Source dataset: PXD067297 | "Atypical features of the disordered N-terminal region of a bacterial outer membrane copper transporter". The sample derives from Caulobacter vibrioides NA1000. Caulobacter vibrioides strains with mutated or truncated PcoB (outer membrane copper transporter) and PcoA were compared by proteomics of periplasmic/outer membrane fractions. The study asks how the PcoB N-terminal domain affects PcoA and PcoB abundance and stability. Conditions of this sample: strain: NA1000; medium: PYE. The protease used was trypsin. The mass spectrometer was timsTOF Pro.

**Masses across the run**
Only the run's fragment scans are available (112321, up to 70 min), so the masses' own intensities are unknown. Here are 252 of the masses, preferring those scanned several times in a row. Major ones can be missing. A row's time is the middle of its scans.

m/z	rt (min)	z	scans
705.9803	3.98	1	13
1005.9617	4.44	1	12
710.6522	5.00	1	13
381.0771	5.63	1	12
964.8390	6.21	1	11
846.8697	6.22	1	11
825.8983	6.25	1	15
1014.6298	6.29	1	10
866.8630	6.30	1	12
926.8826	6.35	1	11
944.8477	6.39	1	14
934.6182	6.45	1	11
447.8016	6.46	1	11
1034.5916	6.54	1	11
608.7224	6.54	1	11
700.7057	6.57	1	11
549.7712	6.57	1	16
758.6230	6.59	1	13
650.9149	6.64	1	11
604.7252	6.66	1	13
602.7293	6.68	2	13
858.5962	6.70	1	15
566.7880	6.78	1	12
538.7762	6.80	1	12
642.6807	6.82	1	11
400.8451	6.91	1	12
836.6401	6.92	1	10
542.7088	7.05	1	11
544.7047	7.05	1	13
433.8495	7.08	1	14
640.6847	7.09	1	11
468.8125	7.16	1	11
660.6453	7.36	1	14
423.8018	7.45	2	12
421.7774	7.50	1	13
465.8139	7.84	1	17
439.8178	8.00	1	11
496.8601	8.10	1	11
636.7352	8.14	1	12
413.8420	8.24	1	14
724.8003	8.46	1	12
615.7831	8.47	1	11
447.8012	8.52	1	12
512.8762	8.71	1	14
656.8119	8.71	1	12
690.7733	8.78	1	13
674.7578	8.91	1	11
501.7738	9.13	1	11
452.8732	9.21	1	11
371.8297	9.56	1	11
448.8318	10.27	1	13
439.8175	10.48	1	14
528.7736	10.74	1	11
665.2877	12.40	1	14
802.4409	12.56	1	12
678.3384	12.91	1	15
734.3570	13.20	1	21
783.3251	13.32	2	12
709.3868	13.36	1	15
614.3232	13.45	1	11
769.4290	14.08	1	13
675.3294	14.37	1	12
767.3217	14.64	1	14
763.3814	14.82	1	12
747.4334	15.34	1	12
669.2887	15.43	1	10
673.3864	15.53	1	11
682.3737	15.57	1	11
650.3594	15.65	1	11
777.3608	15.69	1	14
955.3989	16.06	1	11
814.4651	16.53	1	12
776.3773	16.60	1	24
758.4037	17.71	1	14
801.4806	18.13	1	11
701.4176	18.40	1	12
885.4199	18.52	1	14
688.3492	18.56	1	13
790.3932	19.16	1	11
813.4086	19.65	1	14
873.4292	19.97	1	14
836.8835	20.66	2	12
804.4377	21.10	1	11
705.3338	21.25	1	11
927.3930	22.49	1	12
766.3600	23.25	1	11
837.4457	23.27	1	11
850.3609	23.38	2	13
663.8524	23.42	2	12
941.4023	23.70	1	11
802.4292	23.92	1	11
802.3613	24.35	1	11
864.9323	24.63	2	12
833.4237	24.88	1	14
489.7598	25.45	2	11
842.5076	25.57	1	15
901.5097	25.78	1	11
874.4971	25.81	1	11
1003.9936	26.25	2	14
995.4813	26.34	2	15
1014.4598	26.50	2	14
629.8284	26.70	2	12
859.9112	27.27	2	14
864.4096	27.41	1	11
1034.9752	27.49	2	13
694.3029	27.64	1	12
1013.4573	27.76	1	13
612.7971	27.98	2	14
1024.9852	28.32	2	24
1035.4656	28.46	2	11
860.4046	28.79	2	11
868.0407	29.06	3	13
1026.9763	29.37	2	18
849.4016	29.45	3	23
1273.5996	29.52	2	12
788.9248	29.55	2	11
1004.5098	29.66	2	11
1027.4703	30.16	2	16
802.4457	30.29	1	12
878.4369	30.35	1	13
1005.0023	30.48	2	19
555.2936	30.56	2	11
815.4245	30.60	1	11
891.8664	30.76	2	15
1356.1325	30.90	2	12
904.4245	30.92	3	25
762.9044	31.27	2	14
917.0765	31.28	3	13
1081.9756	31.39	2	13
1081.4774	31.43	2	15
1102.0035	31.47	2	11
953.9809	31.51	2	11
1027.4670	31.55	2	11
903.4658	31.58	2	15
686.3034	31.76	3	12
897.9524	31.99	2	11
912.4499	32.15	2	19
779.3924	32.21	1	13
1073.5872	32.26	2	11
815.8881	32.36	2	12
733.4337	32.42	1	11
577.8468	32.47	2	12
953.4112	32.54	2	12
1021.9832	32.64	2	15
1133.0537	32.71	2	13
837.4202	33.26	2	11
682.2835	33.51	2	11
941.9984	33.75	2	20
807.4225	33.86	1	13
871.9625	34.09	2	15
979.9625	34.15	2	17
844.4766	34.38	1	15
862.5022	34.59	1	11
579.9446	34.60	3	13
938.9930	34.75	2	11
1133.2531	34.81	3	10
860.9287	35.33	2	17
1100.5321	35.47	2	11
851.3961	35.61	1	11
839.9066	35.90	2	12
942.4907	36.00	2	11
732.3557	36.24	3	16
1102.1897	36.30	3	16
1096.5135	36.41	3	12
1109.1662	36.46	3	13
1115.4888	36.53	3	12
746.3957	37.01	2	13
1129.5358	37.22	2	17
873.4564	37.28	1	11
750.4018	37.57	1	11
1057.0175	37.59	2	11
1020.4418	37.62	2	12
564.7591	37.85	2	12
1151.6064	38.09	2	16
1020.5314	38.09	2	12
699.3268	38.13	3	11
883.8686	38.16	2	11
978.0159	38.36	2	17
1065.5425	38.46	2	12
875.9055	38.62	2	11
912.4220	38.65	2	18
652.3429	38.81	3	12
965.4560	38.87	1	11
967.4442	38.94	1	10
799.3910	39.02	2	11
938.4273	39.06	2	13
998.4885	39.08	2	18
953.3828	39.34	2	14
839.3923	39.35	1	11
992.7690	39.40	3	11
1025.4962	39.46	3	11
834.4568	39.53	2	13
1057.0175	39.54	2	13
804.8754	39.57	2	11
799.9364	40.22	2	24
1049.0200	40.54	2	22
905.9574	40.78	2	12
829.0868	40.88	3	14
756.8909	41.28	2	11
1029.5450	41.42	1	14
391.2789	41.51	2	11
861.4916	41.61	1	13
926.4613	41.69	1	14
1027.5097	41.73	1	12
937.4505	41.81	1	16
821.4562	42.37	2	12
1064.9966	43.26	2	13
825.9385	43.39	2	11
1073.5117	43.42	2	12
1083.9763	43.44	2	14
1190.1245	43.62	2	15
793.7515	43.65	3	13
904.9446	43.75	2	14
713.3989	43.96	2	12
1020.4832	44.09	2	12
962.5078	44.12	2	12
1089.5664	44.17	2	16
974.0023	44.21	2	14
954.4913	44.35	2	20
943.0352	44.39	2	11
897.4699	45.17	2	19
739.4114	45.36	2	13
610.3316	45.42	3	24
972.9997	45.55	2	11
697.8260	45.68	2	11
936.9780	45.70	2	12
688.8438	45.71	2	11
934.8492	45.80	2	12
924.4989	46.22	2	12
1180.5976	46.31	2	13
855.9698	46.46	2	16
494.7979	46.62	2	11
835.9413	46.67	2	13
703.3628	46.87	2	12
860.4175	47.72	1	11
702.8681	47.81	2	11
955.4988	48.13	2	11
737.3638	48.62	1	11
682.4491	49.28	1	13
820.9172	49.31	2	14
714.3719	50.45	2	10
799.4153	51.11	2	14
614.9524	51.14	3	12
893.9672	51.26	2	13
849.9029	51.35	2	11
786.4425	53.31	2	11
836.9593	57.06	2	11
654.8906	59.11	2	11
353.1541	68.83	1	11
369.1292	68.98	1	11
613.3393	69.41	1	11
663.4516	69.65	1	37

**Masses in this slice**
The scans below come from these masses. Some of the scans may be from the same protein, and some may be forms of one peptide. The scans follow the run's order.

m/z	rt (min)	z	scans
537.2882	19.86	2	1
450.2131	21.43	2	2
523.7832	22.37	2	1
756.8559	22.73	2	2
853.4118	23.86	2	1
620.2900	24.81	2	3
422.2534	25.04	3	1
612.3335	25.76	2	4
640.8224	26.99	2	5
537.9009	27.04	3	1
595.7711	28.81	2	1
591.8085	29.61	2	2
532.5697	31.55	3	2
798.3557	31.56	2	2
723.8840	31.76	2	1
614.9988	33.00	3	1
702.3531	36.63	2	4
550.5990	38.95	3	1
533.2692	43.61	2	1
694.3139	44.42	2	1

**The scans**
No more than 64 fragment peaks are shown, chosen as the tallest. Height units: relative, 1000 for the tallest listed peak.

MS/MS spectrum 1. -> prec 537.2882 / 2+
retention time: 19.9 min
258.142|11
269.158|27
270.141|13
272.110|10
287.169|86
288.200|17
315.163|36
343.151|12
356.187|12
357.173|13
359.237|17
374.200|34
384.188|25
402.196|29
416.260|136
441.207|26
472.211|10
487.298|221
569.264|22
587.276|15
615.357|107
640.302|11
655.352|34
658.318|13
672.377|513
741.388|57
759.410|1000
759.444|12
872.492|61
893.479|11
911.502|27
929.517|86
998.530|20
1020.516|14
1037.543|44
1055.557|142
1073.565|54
Top candidate: GSGLSGQAGAIR, 99%
Identified fragments: 288.200 (y2 +IR), 359.237 (y3 +A), 416.260 (y4 +G), 487.298 (y5 +A), 615.357 (y6 +Q), 672.377 (y7 +G), 759.410 (y8 +S), 872.492 (y9 +L), 929.517 (y10 +G), 315.163 (b4), 402.196 (b5 +S), 587.276 (b7 +GQ), 658.318 (b8 +A), 655.352 (y7-NH3), 741.388 (y8-H2O), 911.502 (y10-H2O), 998.530 (y11-H2O), 384.188 (b5-H2O), 441.207 (b6-H2O), 569.264 (b7-H2O), 640.302 (b8-H2O), 287.169 (a4), 374.200 (a5), 1073.565 (prec), 258.142 (internal SGL)

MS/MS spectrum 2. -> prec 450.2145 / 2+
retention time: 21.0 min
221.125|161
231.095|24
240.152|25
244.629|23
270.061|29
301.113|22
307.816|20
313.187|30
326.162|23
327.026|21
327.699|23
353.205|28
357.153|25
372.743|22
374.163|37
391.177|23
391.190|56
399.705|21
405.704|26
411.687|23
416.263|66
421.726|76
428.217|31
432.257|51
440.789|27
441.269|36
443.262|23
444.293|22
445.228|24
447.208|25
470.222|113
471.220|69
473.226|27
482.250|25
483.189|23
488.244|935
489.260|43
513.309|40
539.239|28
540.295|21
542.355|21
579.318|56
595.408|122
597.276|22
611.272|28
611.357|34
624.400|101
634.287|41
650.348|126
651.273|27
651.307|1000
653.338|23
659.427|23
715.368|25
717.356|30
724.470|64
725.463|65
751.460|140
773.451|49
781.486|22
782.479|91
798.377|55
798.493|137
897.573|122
Top candidate: TFYPTDR, 90%
Identified fragments: 391.190 (y3 +TDR), 488.244 (y4 +P), 244.629 (y4^2), 651.307 (y5 +Y), 326.162 (y5^2), 798.377 (y6 +F), 374.163 (y3-NH3), 471.220 (y4-NH3), 634.287 (y5-NH3), 391.177 (y6-NH3^2), 221.125 (a2)

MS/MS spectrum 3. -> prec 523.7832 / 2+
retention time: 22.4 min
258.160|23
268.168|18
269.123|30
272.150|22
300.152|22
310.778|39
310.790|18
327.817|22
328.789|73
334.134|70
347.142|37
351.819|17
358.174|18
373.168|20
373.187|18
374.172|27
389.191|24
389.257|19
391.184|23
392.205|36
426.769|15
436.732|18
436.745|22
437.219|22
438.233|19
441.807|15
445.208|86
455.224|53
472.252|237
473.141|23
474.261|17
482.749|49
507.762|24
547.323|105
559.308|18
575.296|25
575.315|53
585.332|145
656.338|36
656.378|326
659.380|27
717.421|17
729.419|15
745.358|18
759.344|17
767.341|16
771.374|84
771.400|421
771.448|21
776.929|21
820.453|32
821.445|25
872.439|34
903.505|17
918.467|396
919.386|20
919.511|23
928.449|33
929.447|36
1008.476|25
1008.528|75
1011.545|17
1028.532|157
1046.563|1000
Top candidate: KFDALPAER, 99%
Identified fragments: 472.252 (y4), 585.332 (y5 +L), 656.378 (y6 +A), 771.400 (y7 +D), 918.467 (y8 +F), 575.315 (b5), 872.439 (b8 +PAE), 436.732 (b8^2), 358.174 (y3-NH3), 455.224 (y4-NH3), 258.160 (b2-H2O), 373.187 (b3-H2O), 374.172 (b3-NH3), 445.208 (b4-NH3), 547.323 (a5), 1046.563 (prec)

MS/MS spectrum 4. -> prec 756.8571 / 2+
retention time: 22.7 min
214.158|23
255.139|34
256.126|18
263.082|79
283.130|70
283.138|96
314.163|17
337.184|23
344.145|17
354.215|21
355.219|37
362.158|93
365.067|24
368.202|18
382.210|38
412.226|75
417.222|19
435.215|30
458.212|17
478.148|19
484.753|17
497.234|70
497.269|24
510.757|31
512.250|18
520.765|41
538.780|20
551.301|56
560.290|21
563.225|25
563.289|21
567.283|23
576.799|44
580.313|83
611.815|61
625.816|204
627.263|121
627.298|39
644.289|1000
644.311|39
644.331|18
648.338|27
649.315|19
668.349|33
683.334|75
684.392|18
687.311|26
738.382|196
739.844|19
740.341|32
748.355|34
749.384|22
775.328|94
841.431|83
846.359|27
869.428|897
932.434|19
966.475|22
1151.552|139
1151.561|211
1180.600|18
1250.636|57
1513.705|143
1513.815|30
Top candidate: RPGTPASAMPGQVDE, 99%
Identified fragments: 263.082 (y2 +DE), 362.158 (y3 +V), 644.289 (y6 +PGQ), 775.328 (y7 +M), 846.359 (y8 +A), 412.226 (b4), 580.313 (b6 +PA), 738.382 (b8 +SA), 869.428 (b9 +M), 435.215 (b9^2), 966.475 (b10 +P), 512.250 (b11^2 +G), 1151.561 (b12 +Q), 1250.636 (b13 +V), 625.816 (b13^2), 683.334 (b14^2 +D), 344.145 (y3-H2O), 627.263 (y6-NH3), 563.289 (b6-NH3), 567.283 (b12-H2O^2), 841.431 (a9), 748.355 (prec-NH3^2), 256.126 (internal PGT), 283.138 (internal PGQ), 497.234 (internal PGQVD)

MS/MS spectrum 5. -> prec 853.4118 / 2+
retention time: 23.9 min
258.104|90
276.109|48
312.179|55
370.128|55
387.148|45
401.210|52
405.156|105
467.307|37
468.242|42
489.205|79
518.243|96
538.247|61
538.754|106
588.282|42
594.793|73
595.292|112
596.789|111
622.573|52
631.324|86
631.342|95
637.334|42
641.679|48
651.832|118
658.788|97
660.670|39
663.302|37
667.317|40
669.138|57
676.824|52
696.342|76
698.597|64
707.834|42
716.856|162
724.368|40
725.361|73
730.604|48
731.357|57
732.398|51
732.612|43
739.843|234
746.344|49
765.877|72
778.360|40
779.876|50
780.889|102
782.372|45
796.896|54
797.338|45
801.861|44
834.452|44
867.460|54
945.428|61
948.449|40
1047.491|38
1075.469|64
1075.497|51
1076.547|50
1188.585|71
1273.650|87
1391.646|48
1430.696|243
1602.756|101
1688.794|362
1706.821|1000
Top candidate: NISGTNHDHVLLEQE, 99%
Identified fragments: 405.156 (y3 +EQE), 518.243 (y4 +L), 631.324 (y5 +L), 867.460 (y7 +HV), 1391.646 (y12), 696.342 (y12^2), 739.843 (y13^2 +S), 1075.497 (b10), 538.247 (b10^2), 1188.585 (b11 +L), 594.793 (b11^2), 1430.696 (b13 +LE), 779.876 (b14^2 +Q), 258.104 (y2-H2O), 387.148 (y3-H2O), 1047.491 (a10)

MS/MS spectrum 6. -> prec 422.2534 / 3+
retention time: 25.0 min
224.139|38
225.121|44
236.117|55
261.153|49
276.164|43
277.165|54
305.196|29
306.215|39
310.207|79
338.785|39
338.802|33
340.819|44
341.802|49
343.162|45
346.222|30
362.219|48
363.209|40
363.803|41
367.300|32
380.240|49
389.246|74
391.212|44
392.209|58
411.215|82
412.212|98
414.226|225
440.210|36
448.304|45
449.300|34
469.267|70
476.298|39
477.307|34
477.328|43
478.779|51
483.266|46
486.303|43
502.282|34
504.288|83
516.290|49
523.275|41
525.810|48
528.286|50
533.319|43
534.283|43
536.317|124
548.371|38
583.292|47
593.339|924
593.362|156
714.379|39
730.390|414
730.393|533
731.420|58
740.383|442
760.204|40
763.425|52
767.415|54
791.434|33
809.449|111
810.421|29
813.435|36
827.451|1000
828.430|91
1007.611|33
Top candidate: PVLKPHGFLTR, 99%
Identified fragments: 276.164 (y2 +TR), 389.246 (y3 +L), 536.317 (y4 +F), 593.339 (y5 +G), 730.393 (y6 +H), 827.451 (y7 +P), 414.226 (y7^2), 310.207 (b3 +PVL), 809.449 (y7-H2O), 810.421 (y7-NH3), 469.267 (y8-H2O^2), 525.810 (y9-H2O^2), 486.303 (b9-H2O^2), 363.209 (internal KPH)

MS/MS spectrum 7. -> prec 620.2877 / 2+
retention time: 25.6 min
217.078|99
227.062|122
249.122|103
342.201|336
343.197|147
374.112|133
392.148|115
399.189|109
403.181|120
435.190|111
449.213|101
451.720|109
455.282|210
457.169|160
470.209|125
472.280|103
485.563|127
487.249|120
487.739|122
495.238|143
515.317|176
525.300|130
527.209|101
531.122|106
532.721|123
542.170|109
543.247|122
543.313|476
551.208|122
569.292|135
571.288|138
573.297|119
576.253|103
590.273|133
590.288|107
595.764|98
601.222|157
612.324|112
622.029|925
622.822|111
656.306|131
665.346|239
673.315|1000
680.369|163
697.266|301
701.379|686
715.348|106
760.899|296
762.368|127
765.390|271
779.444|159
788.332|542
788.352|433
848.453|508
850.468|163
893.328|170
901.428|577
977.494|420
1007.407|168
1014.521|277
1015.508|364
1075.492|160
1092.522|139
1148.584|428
Top candidate: KVDTVSAFEDE, 99%
Identified fragments: 697.266 (y6), 343.197 (b3 +KVD), 543.313 (b5 +TV), 701.379 (b7 +SA), 848.453 (b8 +F), 977.494 (b9 +E), 1092.522 (b10 +D), 525.300 (b5-H2O), 1075.492 (b10-NH3), 515.317 (a5), 392.148 (internal FED), 403.181 (internal DTVS), 435.190 (internal SAFE)

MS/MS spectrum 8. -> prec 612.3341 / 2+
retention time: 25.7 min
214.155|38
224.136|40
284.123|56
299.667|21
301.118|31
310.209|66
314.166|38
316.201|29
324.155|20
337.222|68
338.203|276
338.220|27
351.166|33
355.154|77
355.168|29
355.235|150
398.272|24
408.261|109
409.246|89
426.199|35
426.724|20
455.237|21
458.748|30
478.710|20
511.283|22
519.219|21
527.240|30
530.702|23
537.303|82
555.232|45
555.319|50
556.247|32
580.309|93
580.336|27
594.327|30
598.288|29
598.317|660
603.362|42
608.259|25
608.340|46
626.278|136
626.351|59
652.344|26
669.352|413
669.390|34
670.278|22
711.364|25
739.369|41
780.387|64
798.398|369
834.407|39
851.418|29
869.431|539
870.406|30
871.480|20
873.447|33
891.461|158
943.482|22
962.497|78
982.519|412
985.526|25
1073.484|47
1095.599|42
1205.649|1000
Top candidate: QLLAEAPADAPK, 99%
Identified fragments: 598.317 (y6), 299.667 (y6^2), 669.352 (y7 +A), 798.398 (y8 +E), 869.431 (y9 +A), 982.519 (y10 +L), 1095.599 (y11 +L), 355.235 (b3 +QLL), 555.319 (b5 +AE), 626.351 (b6 +A), 580.309 (y6-H2O), 780.387 (y8-H2O), 851.418 (y9-H2O), 224.136 (b2-H2O), 337.222 (b3-H2O), 338.203 (b3-NH3), 408.261 (b4-H2O), 409.246 (b4-NH3), 537.303 (b5-H2O), 608.340 (b6-H2O), 891.461 (b9-H2O), 962.497 (b10-H2O), 214.155 (a2), 284.123 (internal PAD)

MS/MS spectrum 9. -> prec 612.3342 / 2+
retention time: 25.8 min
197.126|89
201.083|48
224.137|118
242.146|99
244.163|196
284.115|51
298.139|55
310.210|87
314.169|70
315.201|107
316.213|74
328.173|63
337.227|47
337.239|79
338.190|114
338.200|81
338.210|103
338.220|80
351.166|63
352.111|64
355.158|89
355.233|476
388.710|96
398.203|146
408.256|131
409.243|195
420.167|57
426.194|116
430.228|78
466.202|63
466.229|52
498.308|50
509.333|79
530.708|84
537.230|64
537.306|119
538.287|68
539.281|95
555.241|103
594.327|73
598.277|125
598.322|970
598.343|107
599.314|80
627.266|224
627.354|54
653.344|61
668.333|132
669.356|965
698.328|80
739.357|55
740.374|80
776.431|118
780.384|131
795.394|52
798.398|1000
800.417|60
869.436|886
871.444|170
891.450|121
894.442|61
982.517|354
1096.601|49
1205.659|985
The same precursor as scan 8 and at about the same time. Shared peaks include scan 8's b3, y6, y7, y8, y9 and y10.
Top candidate: QLLAEAPADAPK, 99%
Identified fragments: 244.163 (y2 +PK), 315.201 (y3 +A), 430.228 (y4 +D), 598.322 (y6 +PA), 669.356 (y7 +A), 798.398 (y8 +E), 869.436 (y9 +A), 982.517 (y10 +L), 242.146 (b2 +QL), 355.233 (b3 +L), 780.384 (y8-H2O), 224.137 (b2-H2O), 337.227 (b3-H2O), 338.210 (b3-NH3), 408.256 (b4-H2O), 409.243 (b4-NH3), 537.306 (b5-H2O), 538.287 (b5-NH3), 776.431 (b8-H2O), 891.450 (b9-H2O), 298.139 (internal EAP), 314.169 (internal LAE), 355.158 (internal APAD)

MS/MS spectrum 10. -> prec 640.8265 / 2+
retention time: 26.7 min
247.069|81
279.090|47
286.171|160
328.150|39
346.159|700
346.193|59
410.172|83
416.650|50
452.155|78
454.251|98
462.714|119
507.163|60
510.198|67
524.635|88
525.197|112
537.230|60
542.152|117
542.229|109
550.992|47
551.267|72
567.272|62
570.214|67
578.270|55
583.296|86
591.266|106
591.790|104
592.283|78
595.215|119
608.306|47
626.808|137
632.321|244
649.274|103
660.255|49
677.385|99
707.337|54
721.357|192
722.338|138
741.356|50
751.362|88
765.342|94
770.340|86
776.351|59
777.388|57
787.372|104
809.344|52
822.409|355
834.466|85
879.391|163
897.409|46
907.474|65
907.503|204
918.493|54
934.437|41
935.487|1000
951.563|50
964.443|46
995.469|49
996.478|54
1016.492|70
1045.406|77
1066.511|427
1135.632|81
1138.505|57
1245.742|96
Top candidate: TLAVADHNIPTE, 60%
Identified fragments: 346.159 (y3 +PTE), 995.469 (y9), 1066.511 (y10 +A), 286.171 (b3 +TLA), 822.409 (b8), 935.487 (b9 +I), 328.150 (y3-H2O), 879.391 (y8-NH3), 632.321 (prec-NH3^2), 996.478 (y9 iso1)

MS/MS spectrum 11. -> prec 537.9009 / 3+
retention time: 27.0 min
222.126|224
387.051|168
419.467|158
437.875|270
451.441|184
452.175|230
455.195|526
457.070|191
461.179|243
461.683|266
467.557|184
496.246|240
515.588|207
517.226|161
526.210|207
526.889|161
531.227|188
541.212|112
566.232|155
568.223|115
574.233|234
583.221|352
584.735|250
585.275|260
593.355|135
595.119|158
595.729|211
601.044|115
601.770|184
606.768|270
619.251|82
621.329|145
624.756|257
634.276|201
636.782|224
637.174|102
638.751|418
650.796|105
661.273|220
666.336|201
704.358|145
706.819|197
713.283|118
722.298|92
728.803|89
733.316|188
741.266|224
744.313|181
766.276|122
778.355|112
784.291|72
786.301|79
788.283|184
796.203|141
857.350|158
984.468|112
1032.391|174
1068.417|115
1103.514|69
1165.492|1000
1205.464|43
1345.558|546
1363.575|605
Top candidate: FTPTPFHTDDM[+15.9949]MR, 60% / FTPTPFHTDDMM[+15.9949]R, 40%
The site of the modification is ambiguous.
Identified fragments for the first candidate: 568.223 (y4), 784.291 (y6 +TD), 461.179 (y7^2 +H), 1068.417 (y8 +F), 1165.492 (y9 +P), 1363.575 (y11 +PT), 455.195 (y11^3), 619.251 (y5-CH4SO), 766.276 (y6-H2O), 857.350 (y7-CH4SO), 452.175 (y7-H2O^2), 526.210 (y8-NH3^2), 574.233 (y9-H2O^2), 624.756 (y10-H2O^2), 1345.558 (y11-H2O), 713.283 (internal PFHTDD), 461.683 (y7^2 iso1)

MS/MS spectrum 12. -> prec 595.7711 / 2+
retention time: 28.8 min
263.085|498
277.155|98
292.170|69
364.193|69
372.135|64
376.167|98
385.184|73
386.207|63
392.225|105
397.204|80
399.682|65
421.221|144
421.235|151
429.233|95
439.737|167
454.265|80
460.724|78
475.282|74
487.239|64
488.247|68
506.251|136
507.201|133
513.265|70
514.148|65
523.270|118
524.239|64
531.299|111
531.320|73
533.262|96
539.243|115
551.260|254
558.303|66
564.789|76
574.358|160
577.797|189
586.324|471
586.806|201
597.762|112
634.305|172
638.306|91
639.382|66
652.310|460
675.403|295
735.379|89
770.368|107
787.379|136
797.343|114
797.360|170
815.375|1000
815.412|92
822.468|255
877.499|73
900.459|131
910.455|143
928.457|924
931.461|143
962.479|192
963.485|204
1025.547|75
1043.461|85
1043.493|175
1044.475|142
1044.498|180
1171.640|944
Top candidate: KYGAMTYLDE, 99%
Identified fragments: 263.085 (y2 +DE), 376.167 (y3 +L), 539.243 (y4 +Y), 292.170 (b2 +KY), 551.260 (b5 +GAM), 652.310 (b6 +T), 815.375 (b7 +Y), 928.457 (b8 +L), 1043.493 (b9 +D), 533.262 (b5-H2O), 634.305 (b6-H2O), 797.360 (b7-H2O), 399.682 (b7-NH3^2), 910.455 (b8-H2O), 523.270 (a5), 787.379 (a7), 900.459 (a8), 1044.498 (b9 iso1)

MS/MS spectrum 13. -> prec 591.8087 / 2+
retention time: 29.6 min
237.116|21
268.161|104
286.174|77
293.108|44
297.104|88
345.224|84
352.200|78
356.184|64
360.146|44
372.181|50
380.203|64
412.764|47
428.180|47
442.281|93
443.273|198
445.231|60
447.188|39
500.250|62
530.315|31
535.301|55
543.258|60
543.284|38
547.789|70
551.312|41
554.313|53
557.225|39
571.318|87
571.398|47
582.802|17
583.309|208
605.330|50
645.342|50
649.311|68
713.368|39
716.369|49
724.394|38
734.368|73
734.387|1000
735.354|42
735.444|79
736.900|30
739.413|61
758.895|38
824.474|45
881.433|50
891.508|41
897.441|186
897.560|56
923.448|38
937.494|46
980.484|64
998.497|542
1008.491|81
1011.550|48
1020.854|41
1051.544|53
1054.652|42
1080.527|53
Top candidate: ALTYYEPGLR, 99%
Identified fragments: 345.224 (y3 +GLR), 442.281 (y4 +P), 571.318 (y5 +E), 734.387 (y6 +Y), 897.441 (y7 +Y), 998.497 (y8 +T), 286.174 (b3 +ALT), 1008.491 (b9), 716.369 (y6-H2O), 980.484 (y8-H2O), 547.789 (y9-NH3^2), 268.161 (b3-H2O), 582.802 (prec-H2O^2), 583.309 (prec-NH3^2), 428.180 (internal TYY), 447.188 (internal YEPG), 557.225 (internal TYYE)

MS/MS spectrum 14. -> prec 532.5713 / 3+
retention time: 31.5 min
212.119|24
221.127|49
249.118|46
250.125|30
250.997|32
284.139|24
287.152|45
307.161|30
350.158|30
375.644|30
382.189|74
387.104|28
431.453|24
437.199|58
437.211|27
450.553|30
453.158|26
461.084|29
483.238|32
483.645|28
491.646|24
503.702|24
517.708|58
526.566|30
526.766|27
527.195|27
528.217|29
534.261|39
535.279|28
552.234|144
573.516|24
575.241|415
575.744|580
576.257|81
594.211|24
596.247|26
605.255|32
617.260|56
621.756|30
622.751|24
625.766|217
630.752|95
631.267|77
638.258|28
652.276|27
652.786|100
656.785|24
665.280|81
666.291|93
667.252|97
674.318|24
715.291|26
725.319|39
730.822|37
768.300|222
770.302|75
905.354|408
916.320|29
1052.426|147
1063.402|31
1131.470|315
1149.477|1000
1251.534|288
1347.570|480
Top candidate: FTPTPFHTDDMMR, 99%
Identified fragments: 437.199 (y3 +MMR), 667.252 (y5 +DD), 768.300 (y6 +T), 905.354 (y7 +H), 1052.426 (y8 +F), 1149.477 (y9 +P), 575.241 (y9^2), 625.766 (y10^2 +T), 1347.570 (y11 +P), 375.644 (y6-H2O^2), 517.708 (y8-H2O^2), 1131.470 (y9-H2O), 617.260 (y10-NH3^2), 665.280 (y11-H2O^2), 221.127 (a2), 526.566 (prec-H2O^3), 382.189 (internal PFH), 575.744 (y9^2 iso1)

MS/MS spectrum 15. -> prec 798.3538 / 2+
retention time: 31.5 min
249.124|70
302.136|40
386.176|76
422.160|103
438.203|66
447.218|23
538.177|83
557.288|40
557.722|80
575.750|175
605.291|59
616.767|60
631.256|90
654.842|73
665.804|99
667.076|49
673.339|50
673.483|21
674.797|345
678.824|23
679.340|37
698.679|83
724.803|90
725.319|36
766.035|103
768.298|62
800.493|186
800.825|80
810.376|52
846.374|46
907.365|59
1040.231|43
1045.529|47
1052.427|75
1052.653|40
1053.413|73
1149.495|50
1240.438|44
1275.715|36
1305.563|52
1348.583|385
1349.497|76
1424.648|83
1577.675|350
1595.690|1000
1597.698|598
The same neutral mass as scan 14, at another charge and at about the same time. Shared peaks include that scan's y6, y8 and y9.
Top candidate: FTPTPFHTDDMMR, 90%
Identified fragments: 768.298 (y6), 1052.427 (y8 +FH), 1149.495 (y9 +P), 249.124 (b2 +FT), 447.218 (b4 +PT), 616.767 (y10-H2O^2), 673.339 (b6-H2O), 1595.690 (prec)

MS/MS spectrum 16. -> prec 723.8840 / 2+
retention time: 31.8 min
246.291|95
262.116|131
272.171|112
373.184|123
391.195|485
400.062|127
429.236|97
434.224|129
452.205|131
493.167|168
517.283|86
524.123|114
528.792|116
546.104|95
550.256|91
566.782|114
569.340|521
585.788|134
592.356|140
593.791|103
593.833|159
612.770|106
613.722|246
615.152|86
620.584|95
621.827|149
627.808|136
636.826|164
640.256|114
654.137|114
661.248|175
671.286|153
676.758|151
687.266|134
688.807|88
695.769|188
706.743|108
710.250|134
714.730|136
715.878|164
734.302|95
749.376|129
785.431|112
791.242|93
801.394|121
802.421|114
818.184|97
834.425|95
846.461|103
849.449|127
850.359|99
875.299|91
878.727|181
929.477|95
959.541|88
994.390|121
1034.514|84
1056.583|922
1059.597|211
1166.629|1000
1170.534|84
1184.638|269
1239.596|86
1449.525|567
Top candidate: YVQPINYPTVPR, 99%
Identified fragments: 272.171 (y2 +PR), 569.340 (y5 +PTV), 959.541 (y8 +INY), 1056.583 (y9 +P), 528.792 (y9^2), 1184.638 (y10 +Q), 391.195 (b3 +YVQ), 1166.629 (y10-H2O), 373.184 (b3-H2O)

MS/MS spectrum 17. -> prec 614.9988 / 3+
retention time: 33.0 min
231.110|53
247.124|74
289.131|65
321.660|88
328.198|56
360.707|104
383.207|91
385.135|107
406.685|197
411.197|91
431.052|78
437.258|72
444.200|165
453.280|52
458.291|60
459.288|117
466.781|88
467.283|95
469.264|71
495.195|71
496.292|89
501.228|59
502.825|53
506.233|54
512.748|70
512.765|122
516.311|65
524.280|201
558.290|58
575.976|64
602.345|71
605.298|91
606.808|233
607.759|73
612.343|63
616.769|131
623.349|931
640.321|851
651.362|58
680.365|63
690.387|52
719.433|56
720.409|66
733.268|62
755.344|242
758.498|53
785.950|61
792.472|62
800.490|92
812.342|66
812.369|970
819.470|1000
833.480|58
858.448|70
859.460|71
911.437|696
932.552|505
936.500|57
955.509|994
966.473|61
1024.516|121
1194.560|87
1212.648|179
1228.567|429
Top candidate: SVSHIVPVLVGDPVHC[+57.0215]K, 99%
Identified fragments: 444.200 (y3 +HC[+57.0215]K), 640.321 (y5 +PV), 755.344 (y6 +D), 812.369 (y7 +G), 406.685 (y7^2), 911.437 (y8 +V), 1024.516 (y9 +L), 512.765 (y9^2), 411.197 (b4), 524.280 (b5 +I), 623.349 (b6 +V), 720.409 (b7 +P), 360.707 (b7^2), 819.470 (b8 +V), 932.552 (b9 +L), 466.781 (b9^2), 516.311 (b10^2 +V), 289.131 (y2-H2O), 467.283 (b9^2 iso1)

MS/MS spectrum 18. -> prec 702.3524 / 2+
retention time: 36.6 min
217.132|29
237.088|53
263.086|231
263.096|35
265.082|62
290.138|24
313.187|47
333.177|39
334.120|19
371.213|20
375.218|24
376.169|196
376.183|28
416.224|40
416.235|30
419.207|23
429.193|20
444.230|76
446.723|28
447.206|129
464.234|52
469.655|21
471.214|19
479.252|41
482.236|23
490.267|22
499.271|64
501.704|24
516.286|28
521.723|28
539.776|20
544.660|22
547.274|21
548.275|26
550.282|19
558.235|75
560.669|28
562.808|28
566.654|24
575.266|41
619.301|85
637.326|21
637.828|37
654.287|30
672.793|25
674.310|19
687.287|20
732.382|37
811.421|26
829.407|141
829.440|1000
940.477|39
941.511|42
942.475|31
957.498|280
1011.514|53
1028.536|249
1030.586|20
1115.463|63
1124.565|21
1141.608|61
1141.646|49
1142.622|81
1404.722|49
Top candidate: MMIAQPLEVTDR, 99%
Identified fragments: 490.267 (y4), 619.301 (y5 +E), 732.382 (y6 +L), 829.440 (y7 +P), 957.498 (y8 +Q), 479.252 (y8^2), 1028.536 (y9 +A), 1141.608 (y10 +I), 263.086 (b2 +MM), 376.169 (b3 +I), 447.206 (b4 +A), 575.266 (b5 +Q), 811.421 (y7-H2O), 940.477 (y8-NH3), 1011.514 (y9-NH3), 562.808 (y10-NH3^2), 429.193 (b4-H2O), 558.235 (b5-NH3), 547.274 (a5), 313.187 (internal IAQ)

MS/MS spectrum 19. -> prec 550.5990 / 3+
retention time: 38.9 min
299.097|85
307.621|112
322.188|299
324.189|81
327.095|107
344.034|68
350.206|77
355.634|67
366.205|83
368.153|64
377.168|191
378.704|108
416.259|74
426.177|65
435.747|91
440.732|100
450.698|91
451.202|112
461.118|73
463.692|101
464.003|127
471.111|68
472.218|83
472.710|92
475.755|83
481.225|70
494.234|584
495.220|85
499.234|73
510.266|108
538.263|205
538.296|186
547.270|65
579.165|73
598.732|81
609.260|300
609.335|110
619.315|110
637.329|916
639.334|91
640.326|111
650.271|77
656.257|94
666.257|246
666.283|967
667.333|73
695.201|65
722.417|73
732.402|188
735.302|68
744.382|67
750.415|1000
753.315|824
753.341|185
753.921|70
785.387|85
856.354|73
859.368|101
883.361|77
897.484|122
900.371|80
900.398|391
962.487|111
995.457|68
Top candidate: TADHLVLFSGDGDFR, 99%
Identified fragments: 322.188 (y2 +FR), 494.234 (y4 +GD), 609.260 (y5 +D), 666.283 (y6 +G), 753.315 (y7 +S), 377.168 (y7^2), 900.398 (y8 +F), 450.698 (y8^2), 538.263 (b5), 637.329 (b6 +V), 750.415 (b7 +L), 897.484 (b8 +F), 735.302 (y7-H2O), 368.153 (y7-H2O^2), 883.361 (y8-NH3), 995.457 (y9-H2O), 619.315 (b6-H2O), 732.402 (b7-H2O), 510.266 (a5), 609.335 (a6), 722.417 (a7)

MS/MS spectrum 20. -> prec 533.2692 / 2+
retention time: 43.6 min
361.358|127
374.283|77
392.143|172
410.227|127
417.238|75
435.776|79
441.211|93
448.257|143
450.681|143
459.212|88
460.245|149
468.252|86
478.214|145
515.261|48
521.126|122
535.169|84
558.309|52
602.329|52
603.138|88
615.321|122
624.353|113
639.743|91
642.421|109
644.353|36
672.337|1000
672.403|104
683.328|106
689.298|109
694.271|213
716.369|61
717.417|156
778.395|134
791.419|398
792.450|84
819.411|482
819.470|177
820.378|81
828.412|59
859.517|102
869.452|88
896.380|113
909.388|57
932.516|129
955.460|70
Top candidate: RPVDFGFLD, 98%
Identified fragments: 468.252 (b4), 615.321 (b5 +F), 672.337 (b6 +G), 819.411 (b7 +F), 791.419 (a7)

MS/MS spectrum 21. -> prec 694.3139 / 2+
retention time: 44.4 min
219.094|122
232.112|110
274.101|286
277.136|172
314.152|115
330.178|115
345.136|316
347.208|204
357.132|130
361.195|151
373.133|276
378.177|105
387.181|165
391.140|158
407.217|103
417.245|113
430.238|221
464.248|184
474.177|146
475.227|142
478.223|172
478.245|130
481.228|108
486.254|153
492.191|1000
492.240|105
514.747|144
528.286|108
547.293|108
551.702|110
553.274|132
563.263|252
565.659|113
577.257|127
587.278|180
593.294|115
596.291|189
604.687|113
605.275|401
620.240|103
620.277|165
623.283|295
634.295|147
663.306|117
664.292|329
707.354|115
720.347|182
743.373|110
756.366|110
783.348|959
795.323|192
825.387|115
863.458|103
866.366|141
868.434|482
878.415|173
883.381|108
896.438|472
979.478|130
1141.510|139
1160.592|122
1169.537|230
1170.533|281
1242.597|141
Top candidate: AFGVMGGYITGDAE, 80%
Identified fragments: 219.094 (y2 +AE), 391.140 (y4 +GD), 492.191 (y5 +T), 605.275 (y6 +I), 563.263 (b6), 620.277 (b7 +G), 783.348 (b8 +Y), 896.438 (b9 +I), 1169.537 (b12 +TGD), 373.133 (y4-H2O), 474.177 (y5-H2O), 587.278 (y6-H2O), 878.415 (b9-H2O), 979.478 (b10-H2O), 868.434 (a9), 274.101 (internal TGD), 1170.533 (b12 iso1)

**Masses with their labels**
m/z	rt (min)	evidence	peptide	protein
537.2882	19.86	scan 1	GSGLSGQAGAIR	rpsI
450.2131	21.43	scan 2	TFYPTDR	NYN domain protein (A0A0H3C8E5)
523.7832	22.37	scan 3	KFDALPAER	miaB
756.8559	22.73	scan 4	RPGTPASAMPGQVDE	miaB
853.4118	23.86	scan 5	NISGTNHDHVLLEQE	5-aminolevulinate synthase (A0A0H3C6H4)
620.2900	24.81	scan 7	KVDTVSAFEDE	Gluconate kinase (A0A0H3C6T3)
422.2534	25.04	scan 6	PVLKPHGFLTR	rpsI
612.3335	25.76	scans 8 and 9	QLLAEAPADAPK	5-aminolevulinate synthase (A0A0H3C6H4)
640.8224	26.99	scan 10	TLAVADHNIPTE (uncertain)	leuC, if the peptide is right
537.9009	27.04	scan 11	FTPTPFHTDDM[+15.9949]MR (site uncertain)	5-aminolevulinate synthase (A0A0H3C6H4)
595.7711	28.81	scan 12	KYGAMTYLDE	5-aminolevulinate synthase (A0A0H3C6H4)
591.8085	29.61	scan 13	ALTYYEPGLR	rpsI
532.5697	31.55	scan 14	FTPTPFHTDDMMR	5-aminolevulinate synthase (A0A0H3C6H4)
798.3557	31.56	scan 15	FTPTPFHTDDMMR	5-aminolevulinate synthase (A0A0H3C6H4)
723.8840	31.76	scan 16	YVQPINYPTVPR	5-aminolevulinate synthase (A0A0H3C6H4)
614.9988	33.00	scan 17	SVSHIVPVLVGDPVHC[+57.0215]K	5-aminolevulinate synthase (A0A0H3C6H4)
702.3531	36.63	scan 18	MMIAQPLEVTDR	rpsI
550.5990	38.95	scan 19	TADHLVLFSGDGDFR	NYN domain protein (A0A0H3C8E5)
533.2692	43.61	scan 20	RPVDFGFLD	Gluconate kinase (A0A0H3C6T3)
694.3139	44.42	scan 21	AFGVMGGYITGDAE (uncertain)	5-aminolevulinate synthase (A0A0H3C6H4), if the peptide is right

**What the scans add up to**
- Scans 1, 6, 13 and 18: 4 peptides of Small ribosomal subunit protein uS9 (rpsI, B8H554). These scans cover residues 73-84, 96-107 and 113-133 of its 157 residues.
- Scans 2 and 19: 2 peptides of NYN domain protein (CCNA_01619, A0A0H3C8E5). These scans cover residues 2-8 and 111-125 of its 198 residues.
- Scans 3 and 4: 2 peptides of tRNA-2-methylthio-N(6)-dimethylallyladenosine synthase (miaB, A0A0H3C5U7). These scans cover residues 142-150 and 344-358 of its 448 residues.
- Scans 5, 8, 9, 11, 12, 14, 15, 16 and 17: 6 peptides of 5-aminolevulinate synthase (CCNA_01417, A0A0H3C6H4). These scans cover residues 85-99, 169-180, 206-215, 326-342, 355-366 and 373-385 of its 408 residues. Scan 21 may belong here too.
- Scans 7 and 20: 2 peptides of Gluconate kinase (CCNA_00968, A0A0H3C6T3). These scans cover residues 44-52 and 480-490 of its 499 residues.